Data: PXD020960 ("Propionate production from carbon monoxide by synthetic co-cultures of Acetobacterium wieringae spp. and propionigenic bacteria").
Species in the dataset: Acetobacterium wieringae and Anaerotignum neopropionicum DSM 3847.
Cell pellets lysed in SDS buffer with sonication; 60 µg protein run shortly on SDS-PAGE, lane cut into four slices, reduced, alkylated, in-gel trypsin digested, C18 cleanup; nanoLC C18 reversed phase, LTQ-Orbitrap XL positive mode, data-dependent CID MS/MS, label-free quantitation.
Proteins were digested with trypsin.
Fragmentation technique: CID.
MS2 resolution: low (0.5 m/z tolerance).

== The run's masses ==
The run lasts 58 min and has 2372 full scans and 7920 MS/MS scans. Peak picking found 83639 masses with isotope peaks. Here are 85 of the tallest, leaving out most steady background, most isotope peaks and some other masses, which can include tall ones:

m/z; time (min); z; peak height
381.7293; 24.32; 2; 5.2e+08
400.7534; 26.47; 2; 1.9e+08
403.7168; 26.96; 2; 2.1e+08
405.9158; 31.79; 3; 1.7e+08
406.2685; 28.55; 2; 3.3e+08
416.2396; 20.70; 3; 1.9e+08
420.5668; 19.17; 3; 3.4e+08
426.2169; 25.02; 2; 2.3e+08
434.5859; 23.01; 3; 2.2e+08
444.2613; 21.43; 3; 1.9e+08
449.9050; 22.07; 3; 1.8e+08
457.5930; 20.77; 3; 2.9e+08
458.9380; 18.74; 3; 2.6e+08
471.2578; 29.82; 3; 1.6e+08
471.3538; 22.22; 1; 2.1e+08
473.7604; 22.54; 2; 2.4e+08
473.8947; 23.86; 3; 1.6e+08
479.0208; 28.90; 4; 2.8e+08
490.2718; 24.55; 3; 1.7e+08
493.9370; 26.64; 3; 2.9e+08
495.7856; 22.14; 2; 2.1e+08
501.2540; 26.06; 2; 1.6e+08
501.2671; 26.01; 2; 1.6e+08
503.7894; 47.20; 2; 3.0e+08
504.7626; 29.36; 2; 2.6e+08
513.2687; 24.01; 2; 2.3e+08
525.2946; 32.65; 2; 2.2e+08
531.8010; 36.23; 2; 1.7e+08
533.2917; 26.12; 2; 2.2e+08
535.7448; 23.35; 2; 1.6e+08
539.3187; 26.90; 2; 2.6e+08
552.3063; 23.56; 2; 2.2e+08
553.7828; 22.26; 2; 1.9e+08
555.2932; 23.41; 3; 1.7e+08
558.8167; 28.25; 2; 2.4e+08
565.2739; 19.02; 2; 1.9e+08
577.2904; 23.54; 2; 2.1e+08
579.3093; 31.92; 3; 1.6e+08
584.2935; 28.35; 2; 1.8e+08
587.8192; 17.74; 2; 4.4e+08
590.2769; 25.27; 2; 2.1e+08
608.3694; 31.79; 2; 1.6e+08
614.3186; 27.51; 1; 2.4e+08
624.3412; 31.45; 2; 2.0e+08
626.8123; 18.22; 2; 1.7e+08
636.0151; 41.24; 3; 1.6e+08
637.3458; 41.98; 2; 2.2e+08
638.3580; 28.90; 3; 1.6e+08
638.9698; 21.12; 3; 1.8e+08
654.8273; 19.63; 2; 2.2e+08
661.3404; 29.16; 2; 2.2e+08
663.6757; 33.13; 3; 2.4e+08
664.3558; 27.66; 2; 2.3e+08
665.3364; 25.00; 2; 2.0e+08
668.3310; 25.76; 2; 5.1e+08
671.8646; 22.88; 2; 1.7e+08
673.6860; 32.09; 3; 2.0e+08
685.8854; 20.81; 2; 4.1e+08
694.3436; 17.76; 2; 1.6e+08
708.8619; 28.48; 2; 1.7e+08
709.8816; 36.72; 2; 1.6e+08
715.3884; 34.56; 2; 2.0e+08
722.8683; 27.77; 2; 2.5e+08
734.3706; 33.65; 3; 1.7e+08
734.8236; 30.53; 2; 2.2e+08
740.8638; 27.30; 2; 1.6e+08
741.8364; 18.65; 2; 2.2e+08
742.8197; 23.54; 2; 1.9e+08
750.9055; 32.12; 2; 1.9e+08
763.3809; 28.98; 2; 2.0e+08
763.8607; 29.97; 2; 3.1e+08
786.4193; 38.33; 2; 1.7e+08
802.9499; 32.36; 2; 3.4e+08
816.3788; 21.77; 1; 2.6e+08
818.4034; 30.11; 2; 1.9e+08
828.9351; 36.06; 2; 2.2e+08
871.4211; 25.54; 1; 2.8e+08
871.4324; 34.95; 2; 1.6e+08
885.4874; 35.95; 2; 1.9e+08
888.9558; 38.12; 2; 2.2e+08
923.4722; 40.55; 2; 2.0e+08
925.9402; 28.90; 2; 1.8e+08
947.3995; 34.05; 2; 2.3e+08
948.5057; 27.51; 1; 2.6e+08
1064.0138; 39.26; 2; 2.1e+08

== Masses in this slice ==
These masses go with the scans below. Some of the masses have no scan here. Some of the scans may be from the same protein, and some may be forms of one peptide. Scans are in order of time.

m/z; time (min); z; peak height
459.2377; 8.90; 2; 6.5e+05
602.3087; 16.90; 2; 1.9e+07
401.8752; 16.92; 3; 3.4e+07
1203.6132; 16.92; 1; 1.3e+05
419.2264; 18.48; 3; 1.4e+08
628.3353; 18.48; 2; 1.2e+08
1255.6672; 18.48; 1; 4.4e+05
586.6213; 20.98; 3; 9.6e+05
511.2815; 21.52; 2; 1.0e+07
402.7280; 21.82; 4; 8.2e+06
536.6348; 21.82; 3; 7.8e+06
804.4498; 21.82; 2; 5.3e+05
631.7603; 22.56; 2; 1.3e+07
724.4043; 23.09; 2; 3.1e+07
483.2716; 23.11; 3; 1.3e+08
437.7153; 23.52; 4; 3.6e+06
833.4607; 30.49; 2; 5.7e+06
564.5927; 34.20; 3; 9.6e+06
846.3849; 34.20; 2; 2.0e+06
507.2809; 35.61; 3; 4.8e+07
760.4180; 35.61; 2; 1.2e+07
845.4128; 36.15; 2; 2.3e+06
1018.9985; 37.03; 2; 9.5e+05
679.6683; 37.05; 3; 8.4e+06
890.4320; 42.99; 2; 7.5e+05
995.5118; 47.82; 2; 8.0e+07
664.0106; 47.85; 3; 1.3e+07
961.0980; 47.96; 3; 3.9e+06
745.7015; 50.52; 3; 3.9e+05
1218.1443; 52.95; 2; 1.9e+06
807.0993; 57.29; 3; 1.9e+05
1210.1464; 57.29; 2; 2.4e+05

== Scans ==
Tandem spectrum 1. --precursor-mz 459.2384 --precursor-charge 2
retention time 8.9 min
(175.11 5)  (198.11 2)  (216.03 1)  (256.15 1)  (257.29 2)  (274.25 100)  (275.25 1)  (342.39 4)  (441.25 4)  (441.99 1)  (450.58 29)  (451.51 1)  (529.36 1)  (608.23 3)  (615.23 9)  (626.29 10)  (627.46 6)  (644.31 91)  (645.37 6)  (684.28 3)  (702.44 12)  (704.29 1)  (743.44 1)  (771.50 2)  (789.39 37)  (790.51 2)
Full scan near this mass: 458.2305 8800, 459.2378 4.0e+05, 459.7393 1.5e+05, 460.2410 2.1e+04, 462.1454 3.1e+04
Candidate: KSSPEDVR
How sure: confident, 99%
From: Iron-containing alcohol dehydrogenase (FXB42_01820, A0A5D0WWM4, Acetobacterium wieringae)
Ion assignments: y1 = 175.11; y2-NH3 = 257.29; y2 = 274.25; precursor-H2O²⁺ = 450.58; b5 = 529.36; y5 = 615.23; b6-H2O = 626.29; b6 = 644.31; b6+i = 645.37; y6-H2O = 684.28; y6 = 702.44; b7 = 743.44; y7-H2O = 771.50; y7 = 789.39; y7+i = 790.51

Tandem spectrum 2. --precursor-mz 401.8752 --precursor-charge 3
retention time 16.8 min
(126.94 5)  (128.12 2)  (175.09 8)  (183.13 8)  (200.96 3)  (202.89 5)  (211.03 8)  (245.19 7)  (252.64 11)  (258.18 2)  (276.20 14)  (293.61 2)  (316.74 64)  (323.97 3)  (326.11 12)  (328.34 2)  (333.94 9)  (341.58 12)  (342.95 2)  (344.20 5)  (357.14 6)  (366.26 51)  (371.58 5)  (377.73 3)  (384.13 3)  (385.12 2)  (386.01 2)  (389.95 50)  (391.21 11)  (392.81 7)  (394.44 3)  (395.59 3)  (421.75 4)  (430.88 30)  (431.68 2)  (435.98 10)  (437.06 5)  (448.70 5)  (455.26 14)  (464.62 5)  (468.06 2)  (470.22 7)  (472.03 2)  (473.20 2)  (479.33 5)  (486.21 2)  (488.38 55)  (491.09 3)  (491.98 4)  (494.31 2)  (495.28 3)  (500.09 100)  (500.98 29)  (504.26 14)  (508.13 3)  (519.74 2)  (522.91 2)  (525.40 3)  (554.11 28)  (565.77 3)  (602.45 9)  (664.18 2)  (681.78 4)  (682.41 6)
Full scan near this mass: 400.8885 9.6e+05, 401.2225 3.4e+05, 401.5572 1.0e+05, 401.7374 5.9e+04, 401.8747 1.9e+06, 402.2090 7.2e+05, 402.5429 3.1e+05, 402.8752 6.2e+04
Candidate: EVDEVKIDEK
How sure: confident, 99%
From: Iron-containing alcohol dehydrogenase (FXB42_01820, A0A5D0WWM4, Acetobacterium wieringae)
Ion assignments: y4²⁺ = 252.64; y2 = 276.20; y5²⁺ = 316.74; b3-H2O or y8³⁺ = 326.11; b3 = 344.20; y6²⁺ = 366.26; y3 = 391.21; y7²⁺ = 430.88; b4-H2O = 455.26; y8²⁺ = 488.38; y4 = 504.26

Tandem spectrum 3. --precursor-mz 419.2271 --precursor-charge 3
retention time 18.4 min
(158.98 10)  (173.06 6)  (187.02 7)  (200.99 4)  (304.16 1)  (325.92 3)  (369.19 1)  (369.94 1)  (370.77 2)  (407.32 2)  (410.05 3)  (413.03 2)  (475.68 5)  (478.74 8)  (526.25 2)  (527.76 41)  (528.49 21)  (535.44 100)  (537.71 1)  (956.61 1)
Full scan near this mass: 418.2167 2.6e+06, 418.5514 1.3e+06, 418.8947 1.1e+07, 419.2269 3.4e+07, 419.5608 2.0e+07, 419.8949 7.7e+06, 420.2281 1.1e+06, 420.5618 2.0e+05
Candidate: SVITDTQNHIK
How sure: likely, 80%
Not ruled out: anything else (unlikely, 20%)
From: Iron-containing alcohol dehydrogenase (FXB42_01820, A0A5D0WWM4, Acetobacterium wieringae), if the peptide is right
Ion assignments: a2 = 158.98; b2 = 187.02; y6²⁺ = 370.77; y8²⁺ = 478.74; y9²⁺ = 535.44; y8 = 956.61

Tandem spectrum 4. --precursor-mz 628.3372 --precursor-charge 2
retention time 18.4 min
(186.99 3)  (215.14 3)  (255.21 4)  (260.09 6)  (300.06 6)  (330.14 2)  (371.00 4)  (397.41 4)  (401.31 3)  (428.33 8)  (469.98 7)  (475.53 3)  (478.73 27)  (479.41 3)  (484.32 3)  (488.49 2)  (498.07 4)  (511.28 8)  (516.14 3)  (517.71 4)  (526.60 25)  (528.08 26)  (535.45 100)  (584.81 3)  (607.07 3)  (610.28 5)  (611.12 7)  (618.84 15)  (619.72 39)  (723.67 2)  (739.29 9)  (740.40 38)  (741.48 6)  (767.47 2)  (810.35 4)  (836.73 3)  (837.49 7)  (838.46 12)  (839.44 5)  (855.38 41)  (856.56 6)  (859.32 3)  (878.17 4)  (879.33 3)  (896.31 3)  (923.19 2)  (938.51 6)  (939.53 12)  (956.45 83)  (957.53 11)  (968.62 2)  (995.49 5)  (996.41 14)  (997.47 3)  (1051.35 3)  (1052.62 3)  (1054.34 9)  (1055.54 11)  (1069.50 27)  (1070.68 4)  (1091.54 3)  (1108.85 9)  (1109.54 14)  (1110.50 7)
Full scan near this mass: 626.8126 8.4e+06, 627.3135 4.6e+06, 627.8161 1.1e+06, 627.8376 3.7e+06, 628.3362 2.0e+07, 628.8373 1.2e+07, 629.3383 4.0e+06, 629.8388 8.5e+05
Candidate: SVITDTQNHIK
How sure: confident, 99%
From: Iron-containing alcohol dehydrogenase (FXB42_01820, A0A5D0WWM4, Acetobacterium wieringae)
Ion assignments: b2 = 186.99; y2 = 260.09; b4 = 401.31; y7²⁺ = 428.33; y8²⁺ = 478.73; y4 = 511.28; b5 = 516.14; y9²⁺ = 535.45; y10²⁺ = 584.81; precursor-H2O²⁺ = 619.72; y6 = 740.40; y6+i = 741.48; y7-H2O = 837.49; y7-NH3 = 838.46; y7-NH3+i = 839.44; y7 = 855.38; y7+i = 856.56; b8 = 859.32; y8-H2O = 938.51; y8 = 956.45; y8+i = 957.53; b9 = 996.41; b9+i = 997.47; y9 = 1069.50; y9+i = 1070.68; b10-H2O = 1091.54; b10 = 1109.54; b10+i = 1110.50

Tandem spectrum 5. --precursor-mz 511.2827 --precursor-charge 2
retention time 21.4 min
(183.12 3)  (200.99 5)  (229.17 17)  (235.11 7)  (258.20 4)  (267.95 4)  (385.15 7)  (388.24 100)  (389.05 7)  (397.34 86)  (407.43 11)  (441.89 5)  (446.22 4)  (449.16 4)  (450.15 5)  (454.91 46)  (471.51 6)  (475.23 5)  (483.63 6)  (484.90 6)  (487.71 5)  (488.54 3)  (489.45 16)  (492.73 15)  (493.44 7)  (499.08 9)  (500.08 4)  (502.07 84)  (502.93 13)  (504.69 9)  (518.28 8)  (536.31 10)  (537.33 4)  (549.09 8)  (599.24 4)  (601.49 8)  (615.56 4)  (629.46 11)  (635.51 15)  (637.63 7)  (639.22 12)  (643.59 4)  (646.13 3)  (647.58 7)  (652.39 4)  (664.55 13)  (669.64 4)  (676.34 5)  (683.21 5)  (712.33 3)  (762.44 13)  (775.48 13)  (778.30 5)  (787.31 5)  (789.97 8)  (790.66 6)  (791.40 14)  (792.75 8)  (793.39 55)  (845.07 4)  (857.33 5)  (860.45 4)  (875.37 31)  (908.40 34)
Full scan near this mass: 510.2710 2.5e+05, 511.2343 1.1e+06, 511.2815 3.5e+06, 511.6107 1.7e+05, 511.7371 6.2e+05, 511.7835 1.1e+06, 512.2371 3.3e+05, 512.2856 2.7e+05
Candidate: IDEKEFIK
How sure: confident, 99%
From: Iron-containing alcohol dehydrogenase (FXB42_01820, A0A5D0WWM4, Acetobacterium wieringae)
Ion assignments: b2 = 229.17; y6²⁺ = 397.34; y3 = 407.43; y7²⁺ = 454.91; precursor-H2O²⁺ = 502.07; y4-H2O = 518.28; y4 = 536.31; y4+i = 537.33; y5 = 664.55; b6 = 762.44; y6-H2O = 775.48; y6 = 793.39; b7 = 875.37; y7 = 908.40

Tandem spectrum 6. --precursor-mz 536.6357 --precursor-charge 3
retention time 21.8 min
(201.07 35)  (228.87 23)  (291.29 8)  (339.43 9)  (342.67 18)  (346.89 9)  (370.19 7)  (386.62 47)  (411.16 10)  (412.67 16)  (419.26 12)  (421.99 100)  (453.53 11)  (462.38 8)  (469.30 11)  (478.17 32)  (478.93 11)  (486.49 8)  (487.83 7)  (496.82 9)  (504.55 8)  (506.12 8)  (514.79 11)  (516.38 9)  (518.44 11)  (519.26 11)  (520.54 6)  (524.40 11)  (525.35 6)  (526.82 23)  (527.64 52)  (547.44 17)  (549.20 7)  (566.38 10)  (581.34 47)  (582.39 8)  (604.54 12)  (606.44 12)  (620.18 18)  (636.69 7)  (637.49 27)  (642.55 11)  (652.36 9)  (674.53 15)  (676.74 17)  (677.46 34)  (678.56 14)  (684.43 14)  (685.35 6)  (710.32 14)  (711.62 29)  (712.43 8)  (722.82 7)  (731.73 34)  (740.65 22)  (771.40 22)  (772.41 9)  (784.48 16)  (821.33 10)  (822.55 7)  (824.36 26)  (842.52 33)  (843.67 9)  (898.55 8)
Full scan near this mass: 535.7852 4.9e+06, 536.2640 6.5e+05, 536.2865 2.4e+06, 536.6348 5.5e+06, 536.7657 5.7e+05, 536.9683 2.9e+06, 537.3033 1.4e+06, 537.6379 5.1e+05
Candidate: KQLPVAFNEPSHIK
How sure: confident, 99%
From: Iron-containing alcohol dehydrogenase (FXB42_01820, A0A5D0WWM4, Acetobacterium wieringae)
Ion assignments: y5²⁺ = 291.29; b3 = 370.19; y7²⁺ = 412.67; y8²⁺ = 486.49; b5-NH3 = 549.20; b5 = 566.38; y5 = 581.34; y5+i = 582.39; b11²⁺ = 606.44; b6 = 637.49; y12²⁺ = 676.74; y6 = 710.32; b13²⁺ = 731.73; y13²⁺ = 740.65; b7 = 784.48; y7 = 824.36; b8 = 898.55

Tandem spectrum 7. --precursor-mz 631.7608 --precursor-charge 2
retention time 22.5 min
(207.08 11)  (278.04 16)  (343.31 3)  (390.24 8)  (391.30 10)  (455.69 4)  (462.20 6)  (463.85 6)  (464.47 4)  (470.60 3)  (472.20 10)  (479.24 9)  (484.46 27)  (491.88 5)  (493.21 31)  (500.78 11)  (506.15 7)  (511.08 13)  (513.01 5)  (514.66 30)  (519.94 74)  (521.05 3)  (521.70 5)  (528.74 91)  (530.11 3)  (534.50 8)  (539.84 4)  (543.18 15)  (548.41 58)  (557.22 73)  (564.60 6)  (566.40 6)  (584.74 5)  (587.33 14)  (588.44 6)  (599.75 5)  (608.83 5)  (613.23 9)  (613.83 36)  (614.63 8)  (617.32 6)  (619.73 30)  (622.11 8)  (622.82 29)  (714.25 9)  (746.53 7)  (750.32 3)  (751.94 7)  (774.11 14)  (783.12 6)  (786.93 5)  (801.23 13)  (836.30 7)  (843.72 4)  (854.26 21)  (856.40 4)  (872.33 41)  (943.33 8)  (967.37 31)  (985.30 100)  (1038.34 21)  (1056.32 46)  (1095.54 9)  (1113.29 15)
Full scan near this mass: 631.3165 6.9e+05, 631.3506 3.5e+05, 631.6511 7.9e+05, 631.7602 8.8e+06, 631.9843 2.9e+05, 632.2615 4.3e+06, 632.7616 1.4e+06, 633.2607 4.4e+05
Candidate: EDM[+15.9949]HNASALAGM
How sure: confident, 98%
From: Iron-containing alcohol dehydrogenase (FXB42_01820, A0A5D0WWM4, Acetobacterium wieringae)
Ion assignments: y2 = 207.08; y3 = 278.04; y4 = 391.30; y5 = 462.20; b9²⁺ = 493.21; b4-H2O = 511.08; b10²⁺ = 528.74; b11²⁺ = 557.22; precursor-H2O²⁺ = 622.82; b6 = 714.25; b7-H2O = 783.12; b7 = 801.23; b8-H2O or y9-NH3 = 854.26; b8 = 872.33; b9-H2O = 967.37; b9 = 985.30; b10-H2O = 1038.34; b10 = 1056.32; b11-H2O = 1095.54; b11 = 1113.29

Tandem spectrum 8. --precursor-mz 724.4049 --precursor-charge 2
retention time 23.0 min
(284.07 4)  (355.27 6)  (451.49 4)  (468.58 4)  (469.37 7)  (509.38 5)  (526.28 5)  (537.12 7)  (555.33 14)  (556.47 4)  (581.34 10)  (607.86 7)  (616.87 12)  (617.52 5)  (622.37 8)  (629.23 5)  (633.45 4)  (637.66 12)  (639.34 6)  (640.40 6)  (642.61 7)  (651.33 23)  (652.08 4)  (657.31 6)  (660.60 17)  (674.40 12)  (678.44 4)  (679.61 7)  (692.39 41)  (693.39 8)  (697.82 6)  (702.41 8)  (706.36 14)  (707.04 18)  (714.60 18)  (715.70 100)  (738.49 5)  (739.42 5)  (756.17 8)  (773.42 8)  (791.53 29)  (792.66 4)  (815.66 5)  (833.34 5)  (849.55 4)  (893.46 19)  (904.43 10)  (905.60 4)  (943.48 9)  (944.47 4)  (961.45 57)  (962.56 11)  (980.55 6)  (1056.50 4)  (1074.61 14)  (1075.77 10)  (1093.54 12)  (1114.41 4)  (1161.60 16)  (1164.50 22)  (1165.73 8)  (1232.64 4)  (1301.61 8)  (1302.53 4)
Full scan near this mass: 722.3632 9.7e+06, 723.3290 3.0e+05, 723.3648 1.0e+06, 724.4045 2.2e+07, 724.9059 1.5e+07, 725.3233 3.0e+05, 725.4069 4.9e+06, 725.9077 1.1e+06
Candidate: TNASLGLVHSLAHK
How sure: confident, 99%
From: Iron-containing alcohol dehydrogenase (FXB42_01820, A0A5D0WWM4, Acetobacterium wieringae)
Ion assignments: y2 = 284.07; y3 = 355.27; b6-H2O = 526.28; y5 = 555.33; y5+i = 556.47; y11²⁺ = 581.34; y12²⁺ = 616.87; b7-H2O = 639.34; b7-NH3 = 640.40; b13²⁺ = 651.33; b7 = 657.31; y6 = 692.39; y6+i = 693.39; precursor-H2O²⁺ = 715.70; b8-H2O = 738.49; y7-H2O = 773.42; y7 = 791.53; y7+i = 792.66; b9 = 893.46; y8 = 904.43; y8+i = 905.60; y9-H2O = 943.48; y9 = 961.45; y9+i = 962.56; b10 = 980.55; y10-H2O = 1056.50; y10 = 1074.61; y10+i = 1075.77; b11 = 1093.54; y11 = 1161.60; b12 = 1164.50; y12 = 1232.64; b13 = 1301.61; b13+i = 1302.53

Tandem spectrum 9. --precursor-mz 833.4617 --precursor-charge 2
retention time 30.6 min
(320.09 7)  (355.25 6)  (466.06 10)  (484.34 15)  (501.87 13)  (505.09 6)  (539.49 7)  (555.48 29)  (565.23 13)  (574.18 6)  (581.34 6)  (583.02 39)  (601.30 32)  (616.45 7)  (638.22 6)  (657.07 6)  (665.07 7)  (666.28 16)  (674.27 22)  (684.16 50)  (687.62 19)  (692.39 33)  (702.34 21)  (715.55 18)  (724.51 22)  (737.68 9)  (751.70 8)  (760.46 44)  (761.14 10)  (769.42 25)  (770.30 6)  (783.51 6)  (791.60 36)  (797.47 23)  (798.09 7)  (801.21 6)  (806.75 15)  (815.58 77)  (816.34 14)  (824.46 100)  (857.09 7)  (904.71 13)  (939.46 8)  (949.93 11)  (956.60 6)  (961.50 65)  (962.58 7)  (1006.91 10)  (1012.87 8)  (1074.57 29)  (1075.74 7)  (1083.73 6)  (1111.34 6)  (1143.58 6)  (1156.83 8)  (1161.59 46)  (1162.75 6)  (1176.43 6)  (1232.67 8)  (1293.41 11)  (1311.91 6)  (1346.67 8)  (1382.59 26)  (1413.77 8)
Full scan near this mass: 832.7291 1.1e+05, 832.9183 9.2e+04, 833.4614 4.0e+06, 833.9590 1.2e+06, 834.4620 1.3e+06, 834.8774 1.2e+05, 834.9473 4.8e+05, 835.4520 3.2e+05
Against scan 8, this peptide measures about 218.11 Da heavier. Shared peaks include scan 8's y6, y7, y8, y9, y10, y11, y11²⁺ and y12. Moved by the same mass, divided by the ion's charge: that scan's b9 to 1111.34 (b11 here), b12 to 1382.59 (b14 here), b13²⁺ to 760.46 (b15²⁺ here).
Candidate: AFTNASLGLVHSLAHK
How sure: confident, 99%
From: Iron-containing alcohol dehydrogenase (FXB42_01820, A0A5D0WWM4, Acetobacterium wieringae)
Ion assignments: b3 = 320.09; y3 = 355.25; b5 = 505.09; y5 = 555.48; b6-H2O = 574.18; y11²⁺ = 581.34; y6-H2O or y13²⁺ = 674.27; y6 = 692.39; y14-H2O²⁺ = 715.55; y14²⁺ = 724.51; b15²⁺ = 760.46; y7 = 791.60; y15²⁺ = 798.09; precursor-H2O²⁺ = 824.46; y8 = 904.71; b10-H2O = 956.60; y9 = 961.50; y9+i = 962.58; y10 = 1074.57; y10+i = 1075.74; b11 = 1111.34; y11-H2O = 1143.58; y11 = 1161.59; y11+i = 1162.75; y12 = 1232.67; y13 = 1346.67; b14 = 1382.59

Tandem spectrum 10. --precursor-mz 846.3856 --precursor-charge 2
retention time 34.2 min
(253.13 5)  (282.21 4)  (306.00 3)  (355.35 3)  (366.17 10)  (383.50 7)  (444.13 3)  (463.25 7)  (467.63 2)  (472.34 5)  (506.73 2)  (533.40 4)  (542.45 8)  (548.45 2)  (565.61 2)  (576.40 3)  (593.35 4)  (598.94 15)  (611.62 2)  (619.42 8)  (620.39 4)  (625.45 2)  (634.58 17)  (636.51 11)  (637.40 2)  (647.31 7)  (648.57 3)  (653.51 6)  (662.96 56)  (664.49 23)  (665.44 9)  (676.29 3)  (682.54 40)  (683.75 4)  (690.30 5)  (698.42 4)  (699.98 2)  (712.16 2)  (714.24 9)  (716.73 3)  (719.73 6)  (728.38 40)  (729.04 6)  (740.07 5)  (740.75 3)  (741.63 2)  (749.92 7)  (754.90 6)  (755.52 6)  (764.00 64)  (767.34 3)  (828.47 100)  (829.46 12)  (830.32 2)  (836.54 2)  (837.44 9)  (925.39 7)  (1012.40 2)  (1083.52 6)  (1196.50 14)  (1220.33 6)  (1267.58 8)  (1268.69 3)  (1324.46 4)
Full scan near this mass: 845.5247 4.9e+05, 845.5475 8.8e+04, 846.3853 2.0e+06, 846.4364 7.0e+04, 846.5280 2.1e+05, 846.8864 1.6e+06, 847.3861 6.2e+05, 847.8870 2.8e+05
Candidate: AREDMHNASALAGMAF
How sure: confident, 99%
From: Iron-containing alcohol dehydrogenase (FXB42_01820, A0A5D0WWM4, Acetobacterium wieringae)
Ion assignments: a4 = 444.13; b4 = 472.34; b10²⁺ = 542.45; b11²⁺ = 598.94; b12²⁺ = 634.58; b13²⁺ = 662.96; b14²⁺ = 728.38; b15²⁺ = 764.00; y8 = 767.34; b8 = 925.39; b9 = 1012.40; b10 = 1083.52; b11 = 1196.50; b12 = 1267.58; b12+i = 1268.69; b13 = 1324.46

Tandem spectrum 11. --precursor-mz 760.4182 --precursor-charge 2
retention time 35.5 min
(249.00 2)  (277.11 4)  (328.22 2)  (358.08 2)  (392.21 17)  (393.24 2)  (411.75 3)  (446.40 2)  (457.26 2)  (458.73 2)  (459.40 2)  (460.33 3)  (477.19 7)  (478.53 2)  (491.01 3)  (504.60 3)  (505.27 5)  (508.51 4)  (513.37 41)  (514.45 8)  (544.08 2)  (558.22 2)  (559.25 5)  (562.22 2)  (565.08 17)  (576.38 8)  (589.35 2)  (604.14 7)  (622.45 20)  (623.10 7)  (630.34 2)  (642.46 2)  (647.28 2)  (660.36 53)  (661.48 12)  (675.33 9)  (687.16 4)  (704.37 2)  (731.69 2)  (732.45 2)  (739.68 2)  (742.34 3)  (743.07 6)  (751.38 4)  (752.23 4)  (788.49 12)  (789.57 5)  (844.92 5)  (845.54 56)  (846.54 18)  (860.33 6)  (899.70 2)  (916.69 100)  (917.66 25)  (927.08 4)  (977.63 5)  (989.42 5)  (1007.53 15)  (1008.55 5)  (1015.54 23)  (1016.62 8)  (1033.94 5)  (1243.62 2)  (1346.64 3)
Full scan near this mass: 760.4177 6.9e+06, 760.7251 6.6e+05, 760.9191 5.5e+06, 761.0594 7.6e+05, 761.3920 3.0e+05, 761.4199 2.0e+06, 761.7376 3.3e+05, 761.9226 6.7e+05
Candidate: FEDLVAGKFPQLR
How sure: confident, 99%
From: Iron-containing alcohol dehydrogenase (FXB42_01820, A0A5D0WWM4, Acetobacterium wieringae)
Ion assignments: b2 = 277.11; b3 = 392.21; b3+i = 393.24; a4 = 477.19; b4 = 505.27; y9²⁺ = 508.51; y4 = 513.37; y4+i = 514.45; y10²⁺ = 565.08; a5 = 576.38; y11²⁺ = 622.45; y5-H2O = 642.46; y5 = 660.36; y5+i = 661.48; b6 = 675.33; b7 = 732.45; precursor-H2O²⁺ = 751.38; y6 = 788.49; y6+i = 789.57; y7 = 845.54; y7+i = 846.54; b8 = 860.33; y8 = 916.69; y8+i = 917.66; b9-H2O = 989.42; b9 = 1007.53; b9+i = 1008.55; y9 = 1015.54; y9+i = 1016.62

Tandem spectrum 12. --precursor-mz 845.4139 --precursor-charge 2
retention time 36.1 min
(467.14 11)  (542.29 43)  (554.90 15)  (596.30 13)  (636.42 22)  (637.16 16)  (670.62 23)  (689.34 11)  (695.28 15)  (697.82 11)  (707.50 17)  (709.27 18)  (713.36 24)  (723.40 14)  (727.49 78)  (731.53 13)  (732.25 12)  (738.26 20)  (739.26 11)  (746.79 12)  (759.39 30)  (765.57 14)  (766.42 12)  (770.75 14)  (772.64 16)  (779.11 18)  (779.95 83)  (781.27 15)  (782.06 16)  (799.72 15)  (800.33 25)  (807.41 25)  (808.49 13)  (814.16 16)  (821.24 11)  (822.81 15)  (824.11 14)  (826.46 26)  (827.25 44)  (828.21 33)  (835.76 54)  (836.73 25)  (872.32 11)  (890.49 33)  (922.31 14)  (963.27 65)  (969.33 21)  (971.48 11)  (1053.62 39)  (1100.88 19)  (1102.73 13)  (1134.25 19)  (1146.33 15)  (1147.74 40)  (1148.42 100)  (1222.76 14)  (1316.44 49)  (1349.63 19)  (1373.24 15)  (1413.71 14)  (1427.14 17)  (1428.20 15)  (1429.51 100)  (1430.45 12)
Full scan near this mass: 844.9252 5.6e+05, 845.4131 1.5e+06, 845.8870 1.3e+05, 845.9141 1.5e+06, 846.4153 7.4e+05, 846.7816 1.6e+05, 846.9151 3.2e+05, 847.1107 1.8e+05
Candidate: IYEC[+57.0215]AYYGKPALEI
How sure: confident, 99%
From: Iron-containing alcohol dehydrogenase (FXB42_01820, A0A5D0WWM4, Acetobacterium wieringae)
Ion assignments: y5 = 542.29; b5 = 637.16; y6 = 670.62; y12²⁺ = 707.50; y7 = 727.49; b13²⁺ or y13-H2O²⁺ = 779.95; b6 = 800.33; y8 = 890.49; b7 = 963.27; y9 = 1053.62; b9 = 1148.42; b11 = 1316.44; y12 = 1413.71; b12 = 1429.51; b12+i = 1430.45

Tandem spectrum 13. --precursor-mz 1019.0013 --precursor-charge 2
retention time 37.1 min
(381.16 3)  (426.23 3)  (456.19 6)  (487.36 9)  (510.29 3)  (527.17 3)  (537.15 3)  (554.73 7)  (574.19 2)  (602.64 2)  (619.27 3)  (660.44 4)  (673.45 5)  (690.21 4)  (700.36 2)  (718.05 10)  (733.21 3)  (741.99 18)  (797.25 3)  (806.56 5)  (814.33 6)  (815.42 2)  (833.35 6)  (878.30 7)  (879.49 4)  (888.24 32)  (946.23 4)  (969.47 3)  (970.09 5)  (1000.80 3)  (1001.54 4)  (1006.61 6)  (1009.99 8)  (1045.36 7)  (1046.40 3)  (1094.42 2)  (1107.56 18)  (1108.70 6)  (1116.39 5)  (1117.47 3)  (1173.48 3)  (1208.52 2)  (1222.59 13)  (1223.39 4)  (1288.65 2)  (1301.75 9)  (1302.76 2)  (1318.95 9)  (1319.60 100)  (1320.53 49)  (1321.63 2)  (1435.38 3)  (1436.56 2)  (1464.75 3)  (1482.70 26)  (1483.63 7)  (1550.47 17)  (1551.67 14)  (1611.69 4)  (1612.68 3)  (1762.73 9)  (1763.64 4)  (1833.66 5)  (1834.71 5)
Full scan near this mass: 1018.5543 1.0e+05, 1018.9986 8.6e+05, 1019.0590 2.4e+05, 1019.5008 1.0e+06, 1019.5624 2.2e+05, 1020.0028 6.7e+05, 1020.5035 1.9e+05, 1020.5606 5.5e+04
Candidate: VYYEYPDTKFEDLVAGK
How sure: confident, 99%
From: Iron-containing alcohol dehydrogenase (FXB42_01820, A0A5D0WWM4, Acetobacterium wieringae)
Ion assignments: b3 = 426.23; y5 = 487.36; a4 = 527.17; b4-H2O = 537.15; y12²⁺ = 660.44; a5 = 690.21; b5-H2O = 700.36; b5 = 718.05; y13²⁺ = 741.99; b6-H2O = 797.25; y14²⁺ = 806.56; y8 = 878.30; y8+i = 879.49; y15²⁺ = 888.24; y16²⁺ = 969.47; y9 = 1006.61; precursor-H2O²⁺ = 1009.99; y10 = 1107.56; y10+i = 1108.70; y11 = 1222.59; b10-H2O = 1288.65; y12-H2O = 1301.75; y12-H2O+i = 1302.76; y12 = 1319.60; y12+i = 1320.53; y13-H2O = 1464.75; y13 = 1482.70; y13+i = 1483.63; b12 = 1550.47; y14 = 1611.69; y14+i = 1612.68; b14 = 1762.73; b14+i = 1763.64; b15 = 1833.66; b15+i = 1834.71

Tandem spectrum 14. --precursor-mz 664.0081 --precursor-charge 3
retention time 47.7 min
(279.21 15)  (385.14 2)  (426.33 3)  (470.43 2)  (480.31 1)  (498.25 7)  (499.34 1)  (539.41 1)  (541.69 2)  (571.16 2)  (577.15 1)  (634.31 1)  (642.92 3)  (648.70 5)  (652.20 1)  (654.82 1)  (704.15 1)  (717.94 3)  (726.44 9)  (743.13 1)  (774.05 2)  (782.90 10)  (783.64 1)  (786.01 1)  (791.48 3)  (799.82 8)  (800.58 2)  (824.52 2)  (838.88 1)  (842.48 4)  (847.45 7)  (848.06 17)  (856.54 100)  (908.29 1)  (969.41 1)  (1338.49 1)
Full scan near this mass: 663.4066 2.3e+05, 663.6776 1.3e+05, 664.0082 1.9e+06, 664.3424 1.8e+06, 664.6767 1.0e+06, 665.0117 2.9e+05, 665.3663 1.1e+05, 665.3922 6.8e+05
Candidate: IGGEFGITHGLANAILM[+15.9949]PY
How sure: probable, 90%
From: Iron-containing alcohol dehydrogenase (FXB42_01820, A0A5D0WWM4, Acetobacterium wieringae)
Ion assignments: y2 = 279.21; y3 = 426.33; b15²⁺ = 726.44; b16²⁺ = 782.90; b17-H2O²⁺ = 847.45; b17²⁺ = 856.54

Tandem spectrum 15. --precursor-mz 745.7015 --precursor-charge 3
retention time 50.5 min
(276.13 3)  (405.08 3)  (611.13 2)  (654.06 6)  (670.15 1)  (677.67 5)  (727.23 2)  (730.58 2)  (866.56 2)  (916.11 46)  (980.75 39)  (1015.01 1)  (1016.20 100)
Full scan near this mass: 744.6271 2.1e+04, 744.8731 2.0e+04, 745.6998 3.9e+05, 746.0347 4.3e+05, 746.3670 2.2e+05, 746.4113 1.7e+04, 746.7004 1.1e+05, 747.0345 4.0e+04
Candidate: MPAHITANTGMDVLAHAVEAW
How sure: probable, 90%
From: Iron-containing alcohol dehydrogenase (FXB42_01820, A0A5D0WWM4, Acetobacterium wieringae)
Ion assignments: y2 = 276.13; y3 = 405.08; b18³⁺ = 611.13; b19³⁺ = 654.06; b20³⁺ = 677.67; b14²⁺ = 727.23; b18²⁺ = 916.11; b19²⁺ = 980.75; b20²⁺ = 1016.20

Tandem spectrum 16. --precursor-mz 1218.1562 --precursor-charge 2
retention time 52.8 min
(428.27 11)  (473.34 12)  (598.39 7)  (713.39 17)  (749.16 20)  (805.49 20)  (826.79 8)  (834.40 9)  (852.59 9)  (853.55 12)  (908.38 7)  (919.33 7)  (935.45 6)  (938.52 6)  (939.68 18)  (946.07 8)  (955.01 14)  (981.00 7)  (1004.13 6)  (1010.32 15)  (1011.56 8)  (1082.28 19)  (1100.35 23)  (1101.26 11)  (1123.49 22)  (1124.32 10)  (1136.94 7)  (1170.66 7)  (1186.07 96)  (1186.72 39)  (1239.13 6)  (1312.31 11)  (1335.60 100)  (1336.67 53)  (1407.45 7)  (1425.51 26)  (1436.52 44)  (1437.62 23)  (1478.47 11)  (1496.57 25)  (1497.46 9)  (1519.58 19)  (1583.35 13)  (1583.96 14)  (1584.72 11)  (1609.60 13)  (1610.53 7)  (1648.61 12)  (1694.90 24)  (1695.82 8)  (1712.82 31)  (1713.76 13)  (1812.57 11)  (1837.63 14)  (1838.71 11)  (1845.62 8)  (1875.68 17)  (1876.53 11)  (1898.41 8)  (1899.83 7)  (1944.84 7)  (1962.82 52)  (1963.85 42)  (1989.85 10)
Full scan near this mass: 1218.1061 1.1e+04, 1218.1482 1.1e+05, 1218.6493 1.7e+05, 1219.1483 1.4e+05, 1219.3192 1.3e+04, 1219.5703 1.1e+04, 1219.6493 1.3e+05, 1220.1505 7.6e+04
Candidate: YPLVSYEM[+15.9949]TPDIALLDAVIPAK
How sure: probable, 90%
From: Iron-containing alcohol dehydrogenase (FXB42_01820, A0A5D0WWM4, Acetobacterium wieringae)
Ion assignments: y4 = 428.27; b4 = 473.34; y6 = 598.39; y7 = 713.39; b7-H2O = 834.40; y17²⁺ = 938.52; y9 = 939.68; y10 = 1010.32; b9-H2O = 1082.28; b9 = 1100.35; b9+i = 1101.26; y11 = 1123.49; y11+i = 1124.32; y21²⁺ = 1136.94; b11 = 1312.31; y13 = 1335.60; y13+i = 1336.67; b12-H2O = 1407.45; b12 = 1425.51; y14 = 1436.52; y14+i = 1437.62; b13-H2O = 1478.47; b13 = 1496.57; b13+i = 1497.46; y15 = 1583.96; b14 = 1609.60; b14+i = 1610.53; y16 = 1712.82; y16+i = 1713.76; b16 = 1837.63; b16+i = 1838.71; y17 = 1875.68; y17+i = 1876.53; y18-H2O = 1944.84; y18 = 1962.82; y18+i = 1963.85; b18-H2O = 1989.85

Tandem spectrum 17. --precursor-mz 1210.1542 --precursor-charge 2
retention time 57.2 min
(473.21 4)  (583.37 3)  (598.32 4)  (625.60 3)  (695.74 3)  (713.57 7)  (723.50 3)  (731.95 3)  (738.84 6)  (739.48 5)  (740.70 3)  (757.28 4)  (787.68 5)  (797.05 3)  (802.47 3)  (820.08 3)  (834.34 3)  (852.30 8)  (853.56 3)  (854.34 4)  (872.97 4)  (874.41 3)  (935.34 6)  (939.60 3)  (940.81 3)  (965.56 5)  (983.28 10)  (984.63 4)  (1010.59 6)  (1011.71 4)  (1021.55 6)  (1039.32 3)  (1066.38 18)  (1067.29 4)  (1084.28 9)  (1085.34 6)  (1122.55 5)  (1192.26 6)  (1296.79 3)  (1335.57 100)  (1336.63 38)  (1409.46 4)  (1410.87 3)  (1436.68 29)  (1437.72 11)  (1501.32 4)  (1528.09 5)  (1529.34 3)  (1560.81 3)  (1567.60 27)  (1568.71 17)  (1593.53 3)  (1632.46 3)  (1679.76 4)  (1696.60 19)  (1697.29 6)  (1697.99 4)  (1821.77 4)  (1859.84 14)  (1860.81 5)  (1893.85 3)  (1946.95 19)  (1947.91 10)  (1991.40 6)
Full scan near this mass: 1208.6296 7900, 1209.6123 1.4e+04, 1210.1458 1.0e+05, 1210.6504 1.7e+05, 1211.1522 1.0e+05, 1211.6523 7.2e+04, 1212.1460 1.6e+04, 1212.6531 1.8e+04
Relative to scan 16, this peptide measures about 16.00 Da lighter. Shared peaks include that scan's b4, y6, y9, y10, y13 and y14. Shifted by that mass: scan 16's b9 to 1084.28, b12 to 1409.46, b14 to 1593.53, b16 to 1821.77, y15 to 1567.60.
Candidate: YPLVSYEMTPDIALLDAVIPAK
How sure: confident, 99%
From: Iron-containing alcohol dehydrogenase (FXB42_01820, A0A5D0WWM4, Acetobacterium wieringae)
Ion assignments: b4 = 473.21; y6 = 598.32; b7-H2O = 834.34; b7 = 852.30; y9 = 939.60; b8 = 983.28; y10 = 1010.59; y10+i = 1011.71; b9-H2O = 1066.38; b9-H2O+i = 1067.29; b9 = 1084.28; b9+i = 1085.34; y13 = 1335.57; y13+i = 1336.63; b12 = 1409.46; y14 = 1436.68; y14+i = 1437.72; y15 = 1567.60; y15+i = 1568.71; b14 = 1593.53; y16-NH3 = 1679.76; y16 = 1696.60; b16 = 1821.77; y17 = 1859.84; y17+i = 1860.81; y18 = 1946.95; y18+i = 1947.91

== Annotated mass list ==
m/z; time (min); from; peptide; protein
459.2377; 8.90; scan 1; KSSPEDVR; Iron-containing alcohol dehydrogenase (A0A5D0WWM4)
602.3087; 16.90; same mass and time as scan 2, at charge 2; EVDEVKIDEK; Iron-containing alcohol dehydrogenase (A0A5D0WWM4)
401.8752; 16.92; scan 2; EVDEVKIDEK; Iron-containing alcohol dehydrogenase (A0A5D0WWM4)
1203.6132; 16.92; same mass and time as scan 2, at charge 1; EVDEVKIDEK; Iron-containing alcohol dehydrogenase (A0A5D0WWM4)
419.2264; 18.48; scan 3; SVITDTQNHIK (uncertain); Iron-containing alcohol dehydrogenase (A0A5D0WWM4), if the peptide is right
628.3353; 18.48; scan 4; SVITDTQNHIK; Iron-containing alcohol dehydrogenase (A0A5D0WWM4)
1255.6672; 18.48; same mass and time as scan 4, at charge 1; SVITDTQNHIK; Iron-containing alcohol dehydrogenase (A0A5D0WWM4)
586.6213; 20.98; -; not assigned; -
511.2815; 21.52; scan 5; IDEKEFIK; Iron-containing alcohol dehydrogenase (A0A5D0WWM4)
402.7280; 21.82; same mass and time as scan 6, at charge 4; KQLPVAFNEPSHIK; Iron-containing alcohol dehydrogenase (A0A5D0WWM4)
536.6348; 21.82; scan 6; KQLPVAFNEPSHIK; Iron-containing alcohol dehydrogenase (A0A5D0WWM4)
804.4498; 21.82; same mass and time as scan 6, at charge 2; KQLPVAFNEPSHIK; Iron-containing alcohol dehydrogenase (A0A5D0WWM4)
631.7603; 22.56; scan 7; EDM[+15.9949]HNASALAGM; Iron-containing alcohol dehydrogenase (A0A5D0WWM4)
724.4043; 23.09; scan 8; TNASLGLVHSLAHK; Iron-containing alcohol dehydrogenase (A0A5D0WWM4)
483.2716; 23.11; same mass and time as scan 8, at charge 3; TNASLGLVHSLAHK; Iron-containing alcohol dehydrogenase (A0A5D0WWM4)
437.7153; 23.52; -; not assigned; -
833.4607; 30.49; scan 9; AFTNASLGLVHSLAHK; Iron-containing alcohol dehydrogenase (A0A5D0WWM4)
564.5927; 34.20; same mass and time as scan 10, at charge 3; AREDMHNASALAGMAF; Iron-containing alcohol dehydrogenase (A0A5D0WWM4)
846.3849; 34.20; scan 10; AREDMHNASALAGMAF; Iron-containing alcohol dehydrogenase (A0A5D0WWM4)
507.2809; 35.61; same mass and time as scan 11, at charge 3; FEDLVAGKFPQLR; Iron-containing alcohol dehydrogenase (A0A5D0WWM4)
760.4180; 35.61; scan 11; FEDLVAGKFPQLR; Iron-containing alcohol dehydrogenase (A0A5D0WWM4)
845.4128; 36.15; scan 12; IYEC[+57.0215]AYYGKPALEI; Iron-containing alcohol dehydrogenase (A0A5D0WWM4)
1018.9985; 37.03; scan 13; VYYEYPDTKFEDLVAGK; Iron-containing alcohol dehydrogenase (A0A5D0WWM4)
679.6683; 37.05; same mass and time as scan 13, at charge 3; VYYEYPDTKFEDLVAGK; Iron-containing alcohol dehydrogenase (A0A5D0WWM4)
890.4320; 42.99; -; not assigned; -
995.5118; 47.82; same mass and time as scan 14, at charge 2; IGGEFGITHGLANAILM[+15.9949]PY; Iron-containing alcohol dehydrogenase (A0A5D0WWM4)
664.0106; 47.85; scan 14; IGGEFGITHGLANAILM[+15.9949]PY; Iron-containing alcohol dehydrogenase (A0A5D0WWM4)
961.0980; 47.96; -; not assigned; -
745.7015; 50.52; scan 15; MPAHITANTGMDVLAHAVEAW; Iron-containing alcohol dehydrogenase (A0A5D0WWM4)
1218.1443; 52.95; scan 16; YPLVSYEM[+15.9949]TPDIALLDAVIPAK; Iron-containing alcohol dehydrogenase (A0A5D0WWM4)
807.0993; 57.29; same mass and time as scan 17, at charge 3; YPLVSYEMTPDIALLDAVIPAK; Iron-containing alcohol dehydrogenase (A0A5D0WWM4)
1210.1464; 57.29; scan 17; YPLVSYEMTPDIALLDAVIPAK; Iron-containing alcohol dehydrogenase (A0A5D0WWM4)

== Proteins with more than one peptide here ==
- Scans 1, 2, 4, 5, 6, 7, 8, 9, 10, 11, 12, 13, 14, 15, 16 and 17: 15 peptides of Iron-containing alcohol dehydrogenase (FXB42_01820, A0A5D0WWM4, Acetobacterium wieringae). These scans cover residues 106-127, 149-202, 224-286, 329-342, 363-370 and 372-385 of its 385 residues. Scan 3 may belong here too.